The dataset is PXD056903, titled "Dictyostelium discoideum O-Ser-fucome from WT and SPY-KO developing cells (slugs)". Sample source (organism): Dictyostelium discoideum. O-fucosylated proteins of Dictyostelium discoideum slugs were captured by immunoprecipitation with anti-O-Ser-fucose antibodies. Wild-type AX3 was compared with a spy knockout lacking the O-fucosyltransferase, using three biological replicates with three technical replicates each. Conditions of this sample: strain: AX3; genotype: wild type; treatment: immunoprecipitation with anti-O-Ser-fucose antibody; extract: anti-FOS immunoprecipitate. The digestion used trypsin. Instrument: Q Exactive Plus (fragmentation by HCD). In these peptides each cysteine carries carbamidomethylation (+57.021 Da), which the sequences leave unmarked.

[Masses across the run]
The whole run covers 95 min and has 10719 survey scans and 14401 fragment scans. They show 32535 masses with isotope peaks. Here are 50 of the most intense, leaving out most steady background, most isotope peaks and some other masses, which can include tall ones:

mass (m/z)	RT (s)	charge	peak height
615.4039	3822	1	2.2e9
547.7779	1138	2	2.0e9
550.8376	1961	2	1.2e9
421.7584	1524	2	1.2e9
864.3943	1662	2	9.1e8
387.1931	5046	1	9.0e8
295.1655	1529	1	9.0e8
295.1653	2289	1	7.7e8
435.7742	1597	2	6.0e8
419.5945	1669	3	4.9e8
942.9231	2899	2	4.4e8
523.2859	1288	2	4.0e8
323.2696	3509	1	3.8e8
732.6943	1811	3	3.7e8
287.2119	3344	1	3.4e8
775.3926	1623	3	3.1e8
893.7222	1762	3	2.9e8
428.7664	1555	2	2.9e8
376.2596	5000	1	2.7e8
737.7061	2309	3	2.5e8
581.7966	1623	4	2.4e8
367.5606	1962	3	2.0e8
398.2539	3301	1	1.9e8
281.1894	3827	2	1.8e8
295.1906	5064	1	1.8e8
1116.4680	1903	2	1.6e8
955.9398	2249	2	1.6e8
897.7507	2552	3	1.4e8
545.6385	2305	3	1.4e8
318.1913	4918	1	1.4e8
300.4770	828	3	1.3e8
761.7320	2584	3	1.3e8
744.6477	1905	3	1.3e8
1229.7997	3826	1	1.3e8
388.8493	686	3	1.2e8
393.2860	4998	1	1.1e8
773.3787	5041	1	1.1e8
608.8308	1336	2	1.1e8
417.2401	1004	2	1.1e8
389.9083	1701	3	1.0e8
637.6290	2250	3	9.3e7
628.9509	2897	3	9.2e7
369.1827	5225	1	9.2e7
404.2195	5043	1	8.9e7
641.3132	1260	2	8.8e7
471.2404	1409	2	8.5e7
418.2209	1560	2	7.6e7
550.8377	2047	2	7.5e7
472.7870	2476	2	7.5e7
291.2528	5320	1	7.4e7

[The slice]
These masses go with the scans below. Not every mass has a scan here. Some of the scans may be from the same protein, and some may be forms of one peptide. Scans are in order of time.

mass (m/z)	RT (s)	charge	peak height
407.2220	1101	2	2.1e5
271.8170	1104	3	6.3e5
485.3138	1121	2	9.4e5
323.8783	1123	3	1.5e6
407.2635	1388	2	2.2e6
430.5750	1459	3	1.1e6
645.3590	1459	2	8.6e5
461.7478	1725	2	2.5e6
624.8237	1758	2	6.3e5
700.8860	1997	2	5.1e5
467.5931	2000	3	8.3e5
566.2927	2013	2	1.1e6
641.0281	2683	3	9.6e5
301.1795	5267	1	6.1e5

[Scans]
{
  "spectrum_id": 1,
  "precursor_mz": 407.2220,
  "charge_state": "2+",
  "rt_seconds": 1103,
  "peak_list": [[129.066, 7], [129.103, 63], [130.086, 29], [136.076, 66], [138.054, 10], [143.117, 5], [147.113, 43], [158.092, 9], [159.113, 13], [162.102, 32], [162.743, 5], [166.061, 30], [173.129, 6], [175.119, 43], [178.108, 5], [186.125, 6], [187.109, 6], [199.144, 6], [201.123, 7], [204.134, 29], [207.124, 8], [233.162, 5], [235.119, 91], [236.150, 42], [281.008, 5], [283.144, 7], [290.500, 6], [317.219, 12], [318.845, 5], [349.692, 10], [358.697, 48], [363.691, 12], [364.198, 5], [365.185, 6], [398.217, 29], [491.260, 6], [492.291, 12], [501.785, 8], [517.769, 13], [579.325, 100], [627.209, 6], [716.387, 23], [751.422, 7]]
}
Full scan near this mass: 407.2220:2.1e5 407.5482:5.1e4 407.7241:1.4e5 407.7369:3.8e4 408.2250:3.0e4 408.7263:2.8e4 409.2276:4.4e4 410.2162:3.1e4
Ion assignments: 175.119 = y1 +R, 492.291 = y4 +FGL, 579.325 = y5 +S, 716.387 = y6 +H, 358.697 = y6 2+, 235.119 = b2 +PH, 158.092 = y1-NH3, 349.692 = y6-H2O 2+, 207.124 = a2, 398.217 = prec-H2O 2+
Potential peptides:
* PHSFGLR - 0.85
From: Large ribosomal subunit protein eL21 (rpl21, Q54X53)

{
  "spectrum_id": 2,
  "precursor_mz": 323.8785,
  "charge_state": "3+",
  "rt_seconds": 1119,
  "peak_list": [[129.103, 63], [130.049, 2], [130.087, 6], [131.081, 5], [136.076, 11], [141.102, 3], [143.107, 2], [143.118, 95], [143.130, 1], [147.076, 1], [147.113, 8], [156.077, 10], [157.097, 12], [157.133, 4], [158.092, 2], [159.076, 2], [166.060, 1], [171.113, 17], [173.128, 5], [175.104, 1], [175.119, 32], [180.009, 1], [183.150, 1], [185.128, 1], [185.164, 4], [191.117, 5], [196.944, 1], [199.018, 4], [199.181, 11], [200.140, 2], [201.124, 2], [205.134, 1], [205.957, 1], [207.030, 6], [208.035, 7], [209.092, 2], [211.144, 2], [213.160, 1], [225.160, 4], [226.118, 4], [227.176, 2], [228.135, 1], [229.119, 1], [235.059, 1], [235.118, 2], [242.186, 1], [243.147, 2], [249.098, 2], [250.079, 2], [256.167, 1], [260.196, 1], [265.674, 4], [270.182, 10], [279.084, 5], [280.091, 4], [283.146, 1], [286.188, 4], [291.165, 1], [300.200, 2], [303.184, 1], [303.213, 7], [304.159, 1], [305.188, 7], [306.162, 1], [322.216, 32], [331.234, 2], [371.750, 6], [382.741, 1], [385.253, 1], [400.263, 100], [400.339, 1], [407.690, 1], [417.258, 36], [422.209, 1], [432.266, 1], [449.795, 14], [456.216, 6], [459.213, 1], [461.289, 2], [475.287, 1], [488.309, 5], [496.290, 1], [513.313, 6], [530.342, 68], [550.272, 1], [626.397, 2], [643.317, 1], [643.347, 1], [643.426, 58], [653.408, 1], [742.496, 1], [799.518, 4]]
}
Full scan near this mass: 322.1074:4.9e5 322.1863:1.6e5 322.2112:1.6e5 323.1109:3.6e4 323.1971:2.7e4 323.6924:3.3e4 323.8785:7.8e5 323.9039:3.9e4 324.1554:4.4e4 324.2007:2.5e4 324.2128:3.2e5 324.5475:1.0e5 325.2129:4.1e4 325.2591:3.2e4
Ion assignments: 175.119 = y1 +R, 303.213 = y2 +K, 417.258 = y3 +N, 530.342 = y4 +I, 265.674 = y4 2+, 643.426 = y5 +I, 322.216 = y5 2+, 742.496 = y6 +V, 371.750 = y6 2+, 799.518 = y7 +G, 400.263 = y7 2+, 449.795 = y8 2+ +V, 300.200 = y8 3+, 171.113 = b2 +AV, 228.135 = b3 +G, 158.092 = y1-NH3, 286.188 = y2-NH3, 513.313 = y4-NH3, 626.397 = y5-NH3, 143.118 = a2, 200.140 = a3, 129.103 = int VG-CO, 157.097 = int VG, 185.164 = int VI-CO, 199.181 = int II-CO, 213.160 = int VI, 227.176 = int II, 243.147 = int NK, 256.167 = int VGV, 270.182 = int GVI
Potential peptides:
* AVGVIINKR - 0.99
From: Large ribosomal subunit protein eL21 (rpl21, Q54X53)

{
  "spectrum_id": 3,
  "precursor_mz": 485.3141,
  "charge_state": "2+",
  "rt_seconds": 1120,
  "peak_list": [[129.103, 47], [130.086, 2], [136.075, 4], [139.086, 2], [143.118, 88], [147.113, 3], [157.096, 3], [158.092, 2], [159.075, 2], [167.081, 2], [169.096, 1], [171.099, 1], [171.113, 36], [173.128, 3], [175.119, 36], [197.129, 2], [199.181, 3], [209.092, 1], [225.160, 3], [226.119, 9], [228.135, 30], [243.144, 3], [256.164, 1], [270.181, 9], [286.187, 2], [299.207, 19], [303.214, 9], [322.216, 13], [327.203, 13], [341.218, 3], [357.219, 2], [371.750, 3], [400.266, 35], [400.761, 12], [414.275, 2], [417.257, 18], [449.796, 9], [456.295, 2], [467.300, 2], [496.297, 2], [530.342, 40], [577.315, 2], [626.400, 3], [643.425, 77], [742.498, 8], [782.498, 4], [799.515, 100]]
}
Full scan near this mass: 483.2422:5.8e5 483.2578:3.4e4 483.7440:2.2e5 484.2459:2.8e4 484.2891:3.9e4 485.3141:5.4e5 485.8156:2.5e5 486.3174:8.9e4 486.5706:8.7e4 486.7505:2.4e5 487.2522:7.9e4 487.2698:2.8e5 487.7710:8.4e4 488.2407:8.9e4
The same neutral mass as scan 2, at another charge and at about the same time. The peaks in common include scan 2's y4, y5, y5 2+, y6, y6 2+, y7, y7 2+ and y8 2+.
Ion assignments: 175.119 = y1 +R, 303.214 = y2 +K, 417.257 = y3 +N, 530.342 = y4 +I, 643.425 = y5 +I, 322.216 = y5 2+, 742.498 = y6 +V, 371.750 = y6 2+, 799.515 = y7 +G, 400.266 = y7 2+, 449.796 = y8 2+ +V, 171.113 = b2 +AV, 228.135 = b3 +G, 327.203 = b4 +V, 158.092 = y1-NH3, 286.187 = y2-NH3, 626.400 = y5-NH3, 143.118 = a2, 299.207 = a4, 129.103 = int VG-CO, 157.096 = int VG, 243.144 = int NK, 256.164 = int VGV, 270.181 = int GVI, 341.218 = int IIN
Potential peptides:
* AVGVIINKR - 0.99
From: Large ribosomal subunit protein eL21 (rpl21, Q54X53)

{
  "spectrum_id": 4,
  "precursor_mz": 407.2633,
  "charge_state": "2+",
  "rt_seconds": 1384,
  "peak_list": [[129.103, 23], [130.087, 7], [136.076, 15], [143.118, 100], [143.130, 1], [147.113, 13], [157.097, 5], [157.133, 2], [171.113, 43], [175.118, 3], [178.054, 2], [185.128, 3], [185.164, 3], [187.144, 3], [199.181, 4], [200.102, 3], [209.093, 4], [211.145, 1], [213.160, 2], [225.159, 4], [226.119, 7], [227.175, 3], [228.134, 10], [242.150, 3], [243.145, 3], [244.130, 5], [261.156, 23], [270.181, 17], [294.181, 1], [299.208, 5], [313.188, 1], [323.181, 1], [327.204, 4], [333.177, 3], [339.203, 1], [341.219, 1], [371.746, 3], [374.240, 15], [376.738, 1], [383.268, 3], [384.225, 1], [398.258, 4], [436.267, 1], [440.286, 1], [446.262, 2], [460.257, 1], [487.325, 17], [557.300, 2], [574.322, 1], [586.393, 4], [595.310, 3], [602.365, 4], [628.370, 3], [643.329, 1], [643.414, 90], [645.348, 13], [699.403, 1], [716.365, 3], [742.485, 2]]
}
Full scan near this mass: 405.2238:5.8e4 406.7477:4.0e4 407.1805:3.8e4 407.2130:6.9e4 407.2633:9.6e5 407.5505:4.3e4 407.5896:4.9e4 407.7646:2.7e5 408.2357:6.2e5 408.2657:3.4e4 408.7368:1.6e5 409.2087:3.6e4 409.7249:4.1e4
Against scan 3, this peptide measures about 156.10 Da lighter. Recurring here: scan 3's b2, b3 and b4. Moved by the same mass: that scan's y2 to 147.113 (y1 here), y3 to 261.156 (y2 here), y4 to 374.240 (y3 here), y5 to 487.325 (y4 here), y6 to 586.393 (y5 here).
Ion assignments: 147.113 = y1 +K, 261.156 = y2 +N, 374.240 = y3 +I, 487.325 = y4 +I, 586.393 = y5 +V, 643.414 = y6 +G, 742.485 = y7 +V, 371.746 = y7 2+, 171.113 = b2 +AV, 228.134 = b3 +G, 327.204 = b4 +V, 440.286 = b5 +I, 129.103 = y1-H2O, 130.087 = y1-NH3, 243.145 = y2-H2O, 244.130 = y2-NH3, 143.118 = a2, 299.208 = a4, 398.258 = prec-H2O 2+, 157.097 = int VG, 185.164 = int VI-CO, 199.181 = int II-CO, 213.160 = int VI, 227.175 = int II, 270.181 = int GVI, 341.219 = int IIN, 383.268 = int GVII
Potential peptides:
* AVGVIINK - 0.99
From: Large ribosomal subunit protein eL21 (rpl21, Q54X53)

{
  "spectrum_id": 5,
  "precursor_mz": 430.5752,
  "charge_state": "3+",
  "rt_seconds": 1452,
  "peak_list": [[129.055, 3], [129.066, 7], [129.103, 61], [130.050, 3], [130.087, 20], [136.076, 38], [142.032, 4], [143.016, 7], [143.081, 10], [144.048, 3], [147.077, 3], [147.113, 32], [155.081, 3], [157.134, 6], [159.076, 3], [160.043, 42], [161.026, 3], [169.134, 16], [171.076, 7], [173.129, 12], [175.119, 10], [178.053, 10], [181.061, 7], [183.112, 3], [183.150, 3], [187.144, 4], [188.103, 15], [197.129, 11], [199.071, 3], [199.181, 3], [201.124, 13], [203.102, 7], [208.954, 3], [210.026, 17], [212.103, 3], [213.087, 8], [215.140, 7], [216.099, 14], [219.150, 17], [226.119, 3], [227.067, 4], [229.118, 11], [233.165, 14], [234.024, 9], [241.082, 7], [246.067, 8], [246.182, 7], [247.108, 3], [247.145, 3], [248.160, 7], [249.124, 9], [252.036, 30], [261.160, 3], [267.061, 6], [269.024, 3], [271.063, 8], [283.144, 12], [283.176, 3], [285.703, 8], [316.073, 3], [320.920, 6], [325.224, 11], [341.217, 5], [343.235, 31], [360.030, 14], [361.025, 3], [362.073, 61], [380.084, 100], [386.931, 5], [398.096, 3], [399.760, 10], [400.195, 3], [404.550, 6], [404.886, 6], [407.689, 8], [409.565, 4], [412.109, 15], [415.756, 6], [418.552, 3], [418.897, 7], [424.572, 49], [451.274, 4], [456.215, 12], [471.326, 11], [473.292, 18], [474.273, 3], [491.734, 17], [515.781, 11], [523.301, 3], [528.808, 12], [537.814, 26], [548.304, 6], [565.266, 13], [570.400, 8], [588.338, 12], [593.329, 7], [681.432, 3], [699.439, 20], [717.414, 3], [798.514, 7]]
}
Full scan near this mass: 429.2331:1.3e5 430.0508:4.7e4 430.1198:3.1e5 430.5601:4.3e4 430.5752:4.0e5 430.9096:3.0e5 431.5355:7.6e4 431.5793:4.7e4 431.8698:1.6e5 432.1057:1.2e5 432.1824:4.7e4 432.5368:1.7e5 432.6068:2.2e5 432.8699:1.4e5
Ion assignments: 147.113 = y1 +K, 246.182 = y2 +V, 343.235 = y3 +P, 471.326 = y4 +K, 570.400 = y5 +V, 285.703 = y5 2+, 699.439 = y6 +E, 798.514 = y7 +V, 399.760 = y7 2+, 473.292 = y8 2+ +F, 537.814 = y9 2+ +E, 588.338 = y10 2+ +T, 216.099 = b2 +NT, 129.103 = y1-H2O, 130.087 = y1-NH3, 325.224 = y3-H2O, 681.432 = y6-H2O, 341.217 = y6-H2O 2+, 528.808 = y9-H2O 2+, 199.071 = b2-NH3, 188.103 = a2, 424.572 = prec-H2O 3+
Potential peptides:
* NTEFVEVKPVK - 0.99
From: Large ribosomal subunit protein eL21 (rpl21, Q54X53)

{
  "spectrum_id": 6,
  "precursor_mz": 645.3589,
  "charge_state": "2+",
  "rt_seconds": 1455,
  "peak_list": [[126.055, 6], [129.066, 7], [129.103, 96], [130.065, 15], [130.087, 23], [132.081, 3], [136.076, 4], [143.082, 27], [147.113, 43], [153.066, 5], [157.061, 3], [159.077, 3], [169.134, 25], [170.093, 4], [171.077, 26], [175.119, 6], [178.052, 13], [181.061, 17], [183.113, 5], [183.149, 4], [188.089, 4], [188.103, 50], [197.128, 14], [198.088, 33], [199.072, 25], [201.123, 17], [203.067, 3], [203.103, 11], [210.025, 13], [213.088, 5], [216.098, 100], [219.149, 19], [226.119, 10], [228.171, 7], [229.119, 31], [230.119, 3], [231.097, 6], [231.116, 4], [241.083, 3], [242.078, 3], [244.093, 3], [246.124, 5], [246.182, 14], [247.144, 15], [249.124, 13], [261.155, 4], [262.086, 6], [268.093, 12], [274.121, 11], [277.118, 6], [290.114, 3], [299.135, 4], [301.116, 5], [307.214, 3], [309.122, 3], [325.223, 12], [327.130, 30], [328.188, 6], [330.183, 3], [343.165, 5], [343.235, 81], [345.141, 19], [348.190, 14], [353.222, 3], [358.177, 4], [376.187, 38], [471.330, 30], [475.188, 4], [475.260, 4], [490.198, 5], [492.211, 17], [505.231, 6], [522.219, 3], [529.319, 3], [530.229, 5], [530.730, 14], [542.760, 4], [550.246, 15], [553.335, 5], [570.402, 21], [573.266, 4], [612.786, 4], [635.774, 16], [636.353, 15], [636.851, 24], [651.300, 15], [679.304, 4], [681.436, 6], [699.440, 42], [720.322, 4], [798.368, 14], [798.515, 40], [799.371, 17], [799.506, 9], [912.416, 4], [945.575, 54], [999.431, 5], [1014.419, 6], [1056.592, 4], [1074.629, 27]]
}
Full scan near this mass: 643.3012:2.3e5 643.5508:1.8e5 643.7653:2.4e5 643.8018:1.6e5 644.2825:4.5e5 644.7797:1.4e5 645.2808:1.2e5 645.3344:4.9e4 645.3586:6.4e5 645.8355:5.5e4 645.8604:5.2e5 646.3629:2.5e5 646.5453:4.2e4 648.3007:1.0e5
The same neutral mass as scan 5, in a different charge state and at about the same time. Recurring here: scan 5's b2, y1, y2, y3, y4, y5, y6 and y7.
Ion assignments: 147.113 = y1 +K, 246.182 = y2 +V, 343.235 = y3 +P, 471.330 = y4 +K, 570.402 = y5 +V, 699.440 = y6 +E, 798.515 = y7 +V, 945.575 = y8 +F, 1074.629 = y9 +E, 216.098 = b2 +NT, 345.141 = b3 +E, 492.211 = b4 +F, 720.322 = b6 +VE, 129.103 = y1-H2O, 130.087 = y1-NH3, 228.171 = y2-H2O, 325.223 = y3-H2O, 681.436 = y6-H2O, 198.088 = b2-H2O, 199.072 = b2-NH3, 327.130 = b3-H2O, 475.188 = b4-NH3, 573.266 = b5-H2O, 188.103 = a2, 636.353 = prec-H2O 2+, 636.851 = prec-NH3 2+, 169.134 = int PV-CO, 197.128 = int PV, 203.103 = int TE-CO, 213.088 = int TE-H2O, 219.149 = int FV-CO, 231.097 = int TE, 247.144 = int FV, 249.124 = int EF-CO, 277.118 = int EF, 328.188 = int VEV, 358.177 = int EFV-H2O, 376.187 = int EFV, 475.260 = int FVEV, 505.231 = int EFVE
Potential peptides:
* NTEFVEVKPVK - 0.99
From: Large ribosomal subunit protein eL21 (rpl21, Q54X53)
Probable second peptide in the scan: LDNM[Oxidation]FTSDSNK, charge 2, m/z 644.28; its peaks: 229.119 = b2, 261.155 = y2, 348.190 = y3, 490.198 = b4, 550.246 = y5, 651.300 = y6, 798.368 = y7

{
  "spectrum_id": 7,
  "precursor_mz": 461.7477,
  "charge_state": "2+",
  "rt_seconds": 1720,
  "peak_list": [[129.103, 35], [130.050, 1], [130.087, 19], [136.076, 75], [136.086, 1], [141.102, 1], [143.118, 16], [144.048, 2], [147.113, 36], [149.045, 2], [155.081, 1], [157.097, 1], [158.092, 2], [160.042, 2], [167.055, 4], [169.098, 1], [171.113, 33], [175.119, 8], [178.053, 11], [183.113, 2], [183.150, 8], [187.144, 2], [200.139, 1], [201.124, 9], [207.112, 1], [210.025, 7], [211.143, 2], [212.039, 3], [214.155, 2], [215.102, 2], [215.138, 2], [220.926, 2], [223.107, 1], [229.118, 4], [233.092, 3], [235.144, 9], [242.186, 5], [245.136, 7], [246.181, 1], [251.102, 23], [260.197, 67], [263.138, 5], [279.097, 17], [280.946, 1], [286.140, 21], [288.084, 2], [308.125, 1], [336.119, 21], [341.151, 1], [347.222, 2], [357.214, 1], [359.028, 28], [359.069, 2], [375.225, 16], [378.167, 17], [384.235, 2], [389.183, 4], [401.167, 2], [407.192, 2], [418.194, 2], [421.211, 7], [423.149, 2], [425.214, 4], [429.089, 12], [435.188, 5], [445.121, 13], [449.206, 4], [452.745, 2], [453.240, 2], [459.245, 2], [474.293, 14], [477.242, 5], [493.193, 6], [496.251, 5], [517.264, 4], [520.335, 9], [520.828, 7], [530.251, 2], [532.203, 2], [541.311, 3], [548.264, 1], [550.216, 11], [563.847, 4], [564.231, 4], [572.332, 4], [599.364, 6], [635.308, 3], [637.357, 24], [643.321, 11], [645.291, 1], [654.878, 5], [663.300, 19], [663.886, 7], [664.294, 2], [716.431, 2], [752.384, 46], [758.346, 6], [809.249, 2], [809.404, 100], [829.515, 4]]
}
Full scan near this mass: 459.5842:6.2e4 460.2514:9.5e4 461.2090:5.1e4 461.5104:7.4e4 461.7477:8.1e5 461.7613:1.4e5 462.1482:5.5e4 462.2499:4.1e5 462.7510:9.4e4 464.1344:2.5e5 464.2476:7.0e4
Ion assignments: 147.113 = y1 +K, 260.197 = y2 +I, 375.225 = y3 +D, 474.293 = y4 +V, 637.357 = y5 +Y, 752.384 = y6 +D, 809.404 = y7 +G, 171.113 = b2 +LG, 286.140 = b3 +D, 449.206 = b4 +Y, 663.300 = b6 +VD, 129.103 = y1-H2O, 130.087 = y1-NH3, 242.186 = y2-H2O, 357.214 = y3-H2O, 645.291 = b6-H2O, 143.118 = a2, 421.211 = a4, 635.308 = a6, 452.745 = prec-H2O 2+, 453.240 = prec-NH3 2+, 201.124 = int DI-CO, 215.102 = int VD, 229.118 = int DI, 235.144 = int YV-CO, 251.102 = int DY-CO, 263.138 = int YV, 279.097 = int DY, 336.119 = int GDY, 378.167 = int DYV, 435.188 = int GDYV, 493.193 = int DYVD, 136.076 = imm. Y
Potential peptides:
* LGDYVDIK - 0.99
From: Large ribosomal subunit protein eL21 (rpl21, Q54X53)

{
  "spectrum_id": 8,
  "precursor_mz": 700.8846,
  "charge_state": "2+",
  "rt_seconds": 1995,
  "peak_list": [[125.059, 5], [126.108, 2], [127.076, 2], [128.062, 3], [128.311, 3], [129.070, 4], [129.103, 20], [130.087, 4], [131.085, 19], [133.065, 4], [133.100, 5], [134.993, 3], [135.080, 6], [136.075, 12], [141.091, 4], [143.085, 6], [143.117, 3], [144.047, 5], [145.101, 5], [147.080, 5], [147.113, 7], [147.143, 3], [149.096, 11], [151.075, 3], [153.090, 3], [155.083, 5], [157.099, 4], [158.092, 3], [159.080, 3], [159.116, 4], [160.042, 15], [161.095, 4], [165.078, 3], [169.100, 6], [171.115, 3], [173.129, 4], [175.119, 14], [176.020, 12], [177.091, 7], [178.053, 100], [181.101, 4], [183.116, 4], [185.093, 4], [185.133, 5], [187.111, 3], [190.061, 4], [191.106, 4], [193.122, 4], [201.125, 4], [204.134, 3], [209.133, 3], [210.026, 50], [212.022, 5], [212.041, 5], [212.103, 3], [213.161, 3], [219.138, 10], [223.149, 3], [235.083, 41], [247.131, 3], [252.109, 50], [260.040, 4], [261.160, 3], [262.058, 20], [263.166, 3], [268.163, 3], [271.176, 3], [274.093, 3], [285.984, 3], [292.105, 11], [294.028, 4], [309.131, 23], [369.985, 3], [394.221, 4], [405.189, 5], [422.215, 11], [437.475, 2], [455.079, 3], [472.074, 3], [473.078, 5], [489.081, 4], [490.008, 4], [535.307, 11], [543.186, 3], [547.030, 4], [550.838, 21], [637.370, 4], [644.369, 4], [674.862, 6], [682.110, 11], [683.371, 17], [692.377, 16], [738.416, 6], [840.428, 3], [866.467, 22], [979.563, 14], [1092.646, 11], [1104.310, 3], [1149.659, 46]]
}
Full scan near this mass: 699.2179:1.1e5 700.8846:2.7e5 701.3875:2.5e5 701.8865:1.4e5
Ion assignments: 175.119 = y1 +R, 637.370 = y5, 738.416 = y6 +T, 866.467 = y7 +Q, 979.563 = y8 +L, 1092.646 = y9 +L, 1149.659 = y10 +G, 252.109 = b2 +NH, 309.131 = b3 +G, 422.215 = b4 +L, 535.307 = b5 +L, 158.092 = y1-NH3, 271.176 = y2-NH3, 235.083 = b2-NH3, 292.105 = b3-NH3, 405.189 = b4-NH3, 394.221 = a4, 692.377 = prec-NH3 2+
Potential peptides:
* NHGLLQTTTFLR - 0.99
From: Large ribosomal subunit protein eL21 (rpl21, Q54X53)

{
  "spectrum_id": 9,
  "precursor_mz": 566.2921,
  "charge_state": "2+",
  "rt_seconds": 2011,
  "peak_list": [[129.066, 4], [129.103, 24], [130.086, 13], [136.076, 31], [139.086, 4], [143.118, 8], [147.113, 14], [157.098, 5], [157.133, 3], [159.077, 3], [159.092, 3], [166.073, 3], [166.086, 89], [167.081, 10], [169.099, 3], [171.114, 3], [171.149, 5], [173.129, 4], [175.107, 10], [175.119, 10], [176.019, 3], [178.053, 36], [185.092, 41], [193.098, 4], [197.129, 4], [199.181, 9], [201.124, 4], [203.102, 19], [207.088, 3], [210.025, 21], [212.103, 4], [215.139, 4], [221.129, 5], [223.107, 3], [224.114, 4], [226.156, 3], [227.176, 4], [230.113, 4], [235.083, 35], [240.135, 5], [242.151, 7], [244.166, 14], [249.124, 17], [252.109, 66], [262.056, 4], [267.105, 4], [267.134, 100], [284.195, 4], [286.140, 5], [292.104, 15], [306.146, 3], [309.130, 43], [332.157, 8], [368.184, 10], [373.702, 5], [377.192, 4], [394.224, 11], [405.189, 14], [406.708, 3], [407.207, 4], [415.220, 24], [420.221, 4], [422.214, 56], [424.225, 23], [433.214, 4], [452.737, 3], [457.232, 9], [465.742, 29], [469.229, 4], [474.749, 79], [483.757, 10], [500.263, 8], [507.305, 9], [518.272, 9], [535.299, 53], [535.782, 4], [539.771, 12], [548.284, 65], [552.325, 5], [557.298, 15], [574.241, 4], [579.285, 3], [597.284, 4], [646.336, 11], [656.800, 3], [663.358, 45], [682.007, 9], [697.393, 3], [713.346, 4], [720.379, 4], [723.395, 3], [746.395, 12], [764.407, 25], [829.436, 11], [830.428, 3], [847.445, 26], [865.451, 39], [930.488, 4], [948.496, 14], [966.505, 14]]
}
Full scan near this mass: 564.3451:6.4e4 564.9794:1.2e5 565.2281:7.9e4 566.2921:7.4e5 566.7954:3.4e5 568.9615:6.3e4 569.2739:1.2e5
Against scan 8, the neutral mass is about 269.18 Da lighter. Recurring here: that scan's b2, b3, b4 and b5. Moved by the same mass: scan 8's y5 to 368.184 (y3 here), y6 to 469.229 (y4 here), y7 to 597.284 (y5 here).
Ion assignments: 166.086 = y1 +F, 267.134 = y2 +T, 368.184 = y3 +T, 469.229 = y4 +T, 597.284 = y5 +Q, 252.109 = b2 +NH, 309.130 = b3 +G, 422.214 = b4 +L, 535.299 = b5 +L, 663.358 = b6 +Q, 764.407 = b7 +T, 865.451 = b8 +T, 966.505 = b9 +T, 483.757 = b9 2+, 249.124 = y2-H2O, 579.285 = y5-H2O, 500.263 = y9-H2O 2+, 235.083 = b2-NH3, 292.104 = b3-NH3, 405.189 = b4-NH3, 518.272 = b5-NH3, 646.336 = b6-NH3, 746.395 = b7-H2O, 373.702 = b7-H2O 2+, 847.445 = b8-H2O, 424.225 = b8-H2O 2+, 948.496 = b9-H2O, 474.749 = b9-H2O 2+, 224.114 = a2, 507.305 = a5, 143.118 = int GL-CO, 171.114 = int GL, 175.107 = int TT-CO, 185.092 = int TT-H2O, 199.181 = int LL-CO, 203.102 = int TT, 212.103 = int QT-H2O, 227.176 = int LL, 230.113 = int QT, 242.151 = int LQ, 284.195 = int GLL
Potential peptides:
* NHGLLQTTTF - 0.99
From: Large ribosomal subunit protein eL21 (rpl21, Q54X53)

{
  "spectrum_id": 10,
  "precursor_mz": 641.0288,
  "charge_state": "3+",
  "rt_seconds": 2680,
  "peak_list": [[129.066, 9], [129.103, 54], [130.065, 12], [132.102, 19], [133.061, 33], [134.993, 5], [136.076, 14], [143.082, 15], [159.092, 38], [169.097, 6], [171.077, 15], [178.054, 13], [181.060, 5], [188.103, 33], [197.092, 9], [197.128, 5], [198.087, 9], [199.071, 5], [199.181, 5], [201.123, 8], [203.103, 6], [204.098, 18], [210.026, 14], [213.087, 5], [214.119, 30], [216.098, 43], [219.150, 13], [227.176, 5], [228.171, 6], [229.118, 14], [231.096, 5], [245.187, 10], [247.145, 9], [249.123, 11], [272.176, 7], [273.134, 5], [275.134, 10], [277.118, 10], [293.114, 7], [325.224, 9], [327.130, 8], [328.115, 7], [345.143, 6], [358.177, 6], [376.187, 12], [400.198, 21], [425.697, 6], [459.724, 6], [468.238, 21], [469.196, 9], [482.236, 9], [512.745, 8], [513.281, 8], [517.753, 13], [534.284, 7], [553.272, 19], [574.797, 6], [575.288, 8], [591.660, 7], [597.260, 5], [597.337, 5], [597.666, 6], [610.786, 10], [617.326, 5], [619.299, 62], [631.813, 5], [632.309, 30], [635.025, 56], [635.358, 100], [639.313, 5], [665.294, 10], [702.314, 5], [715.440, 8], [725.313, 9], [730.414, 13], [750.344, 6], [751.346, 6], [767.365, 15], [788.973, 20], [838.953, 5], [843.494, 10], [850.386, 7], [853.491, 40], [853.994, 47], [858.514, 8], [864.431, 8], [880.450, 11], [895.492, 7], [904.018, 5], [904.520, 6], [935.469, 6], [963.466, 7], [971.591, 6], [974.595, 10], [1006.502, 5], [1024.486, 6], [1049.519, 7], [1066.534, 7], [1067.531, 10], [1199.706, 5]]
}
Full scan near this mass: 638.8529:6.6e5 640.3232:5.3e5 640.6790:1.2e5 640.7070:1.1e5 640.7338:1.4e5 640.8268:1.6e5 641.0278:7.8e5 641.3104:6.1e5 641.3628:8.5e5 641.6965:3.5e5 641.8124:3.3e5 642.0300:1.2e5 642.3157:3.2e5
Relative to scan 5, the neutral mass is about 631.36 Da heavier. Recurring here: that scan's b2. Moved by the same mass, divided by the ion's charge: that scan's y3 to 974.595 (y8 here), y7 2+ to 715.440 (y12 2+ here), y8 2+ to 788.973 (y13 2+ here), y9 2+ to 853.491 (y14 2+ here), y10 2+ to 904.018 (y15 2+ here).
Ion assignments: 132.102 = y1 +L, 245.187 = y2 +L, 974.595 = y8, 715.440 = y12 2+, 788.973 = y13 2+ +F, 853.491 = y14 2+ +E, 904.018 = y15 2+ +T, 216.098 = b2 +NT, 345.143 = b3 +E, 838.953 = b14 2+, 895.492 = b15 2+ +L, 227.176 = y2-H2O, 198.087 = b2-H2O, 199.071 = b2-NH3, 327.130 = b3-H2O, 328.115 = b3-NH3, 702.314 = b6-H2O, 188.103 = a2, 635.025 = prec-H2O 3+, 635.358 = prec-NH3 3+, 325.224 = int VKP, 358.177 = int EFV-H2O, 376.187 = int EFV, 730.414 = int PVKYEL, 136.076 = imm. Y, 853.994 = y14 2+ isotope, 904.520 = y15 2+ isotope
Potential peptides:
* NTEFVEVKPVKYELLL - 0.90
From: Large ribosomal subunit protein eL21 (rpl21, Q54X53)

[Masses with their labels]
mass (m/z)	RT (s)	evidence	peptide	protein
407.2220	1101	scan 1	PHSFGLR	rpl21
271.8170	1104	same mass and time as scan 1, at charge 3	PHSFGLR	rpl21
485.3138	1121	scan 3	AVGVIINKR	rpl21
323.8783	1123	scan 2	AVGVIINKR	rpl21
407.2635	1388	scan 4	AVGVIINK	rpl21
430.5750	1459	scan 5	NTEFVEVKPVK	rpl21
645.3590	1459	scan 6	NTEFVEVKPVK	rpl21
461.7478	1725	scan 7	LGDYVDIK	rpl21
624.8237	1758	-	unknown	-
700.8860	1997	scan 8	NHGLLQTTTFLR	rpl21
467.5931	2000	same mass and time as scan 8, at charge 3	NHGLLQTTTFLR	rpl21
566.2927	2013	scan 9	NHGLLQTTTF	rpl21
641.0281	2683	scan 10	NTEFVEVKPVKYELLL	rpl21
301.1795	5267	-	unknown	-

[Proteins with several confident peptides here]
- Scans 1, 2, 3, 4, 5, 6, 7, 8, 9 and 10: 8 peptides of Large ribosomal subunit protein eL21 (rpl21, Q54X53). These scans cover residues 2-8, 21-32, 36-43, 71-79 and 145-160 of its 160 residues.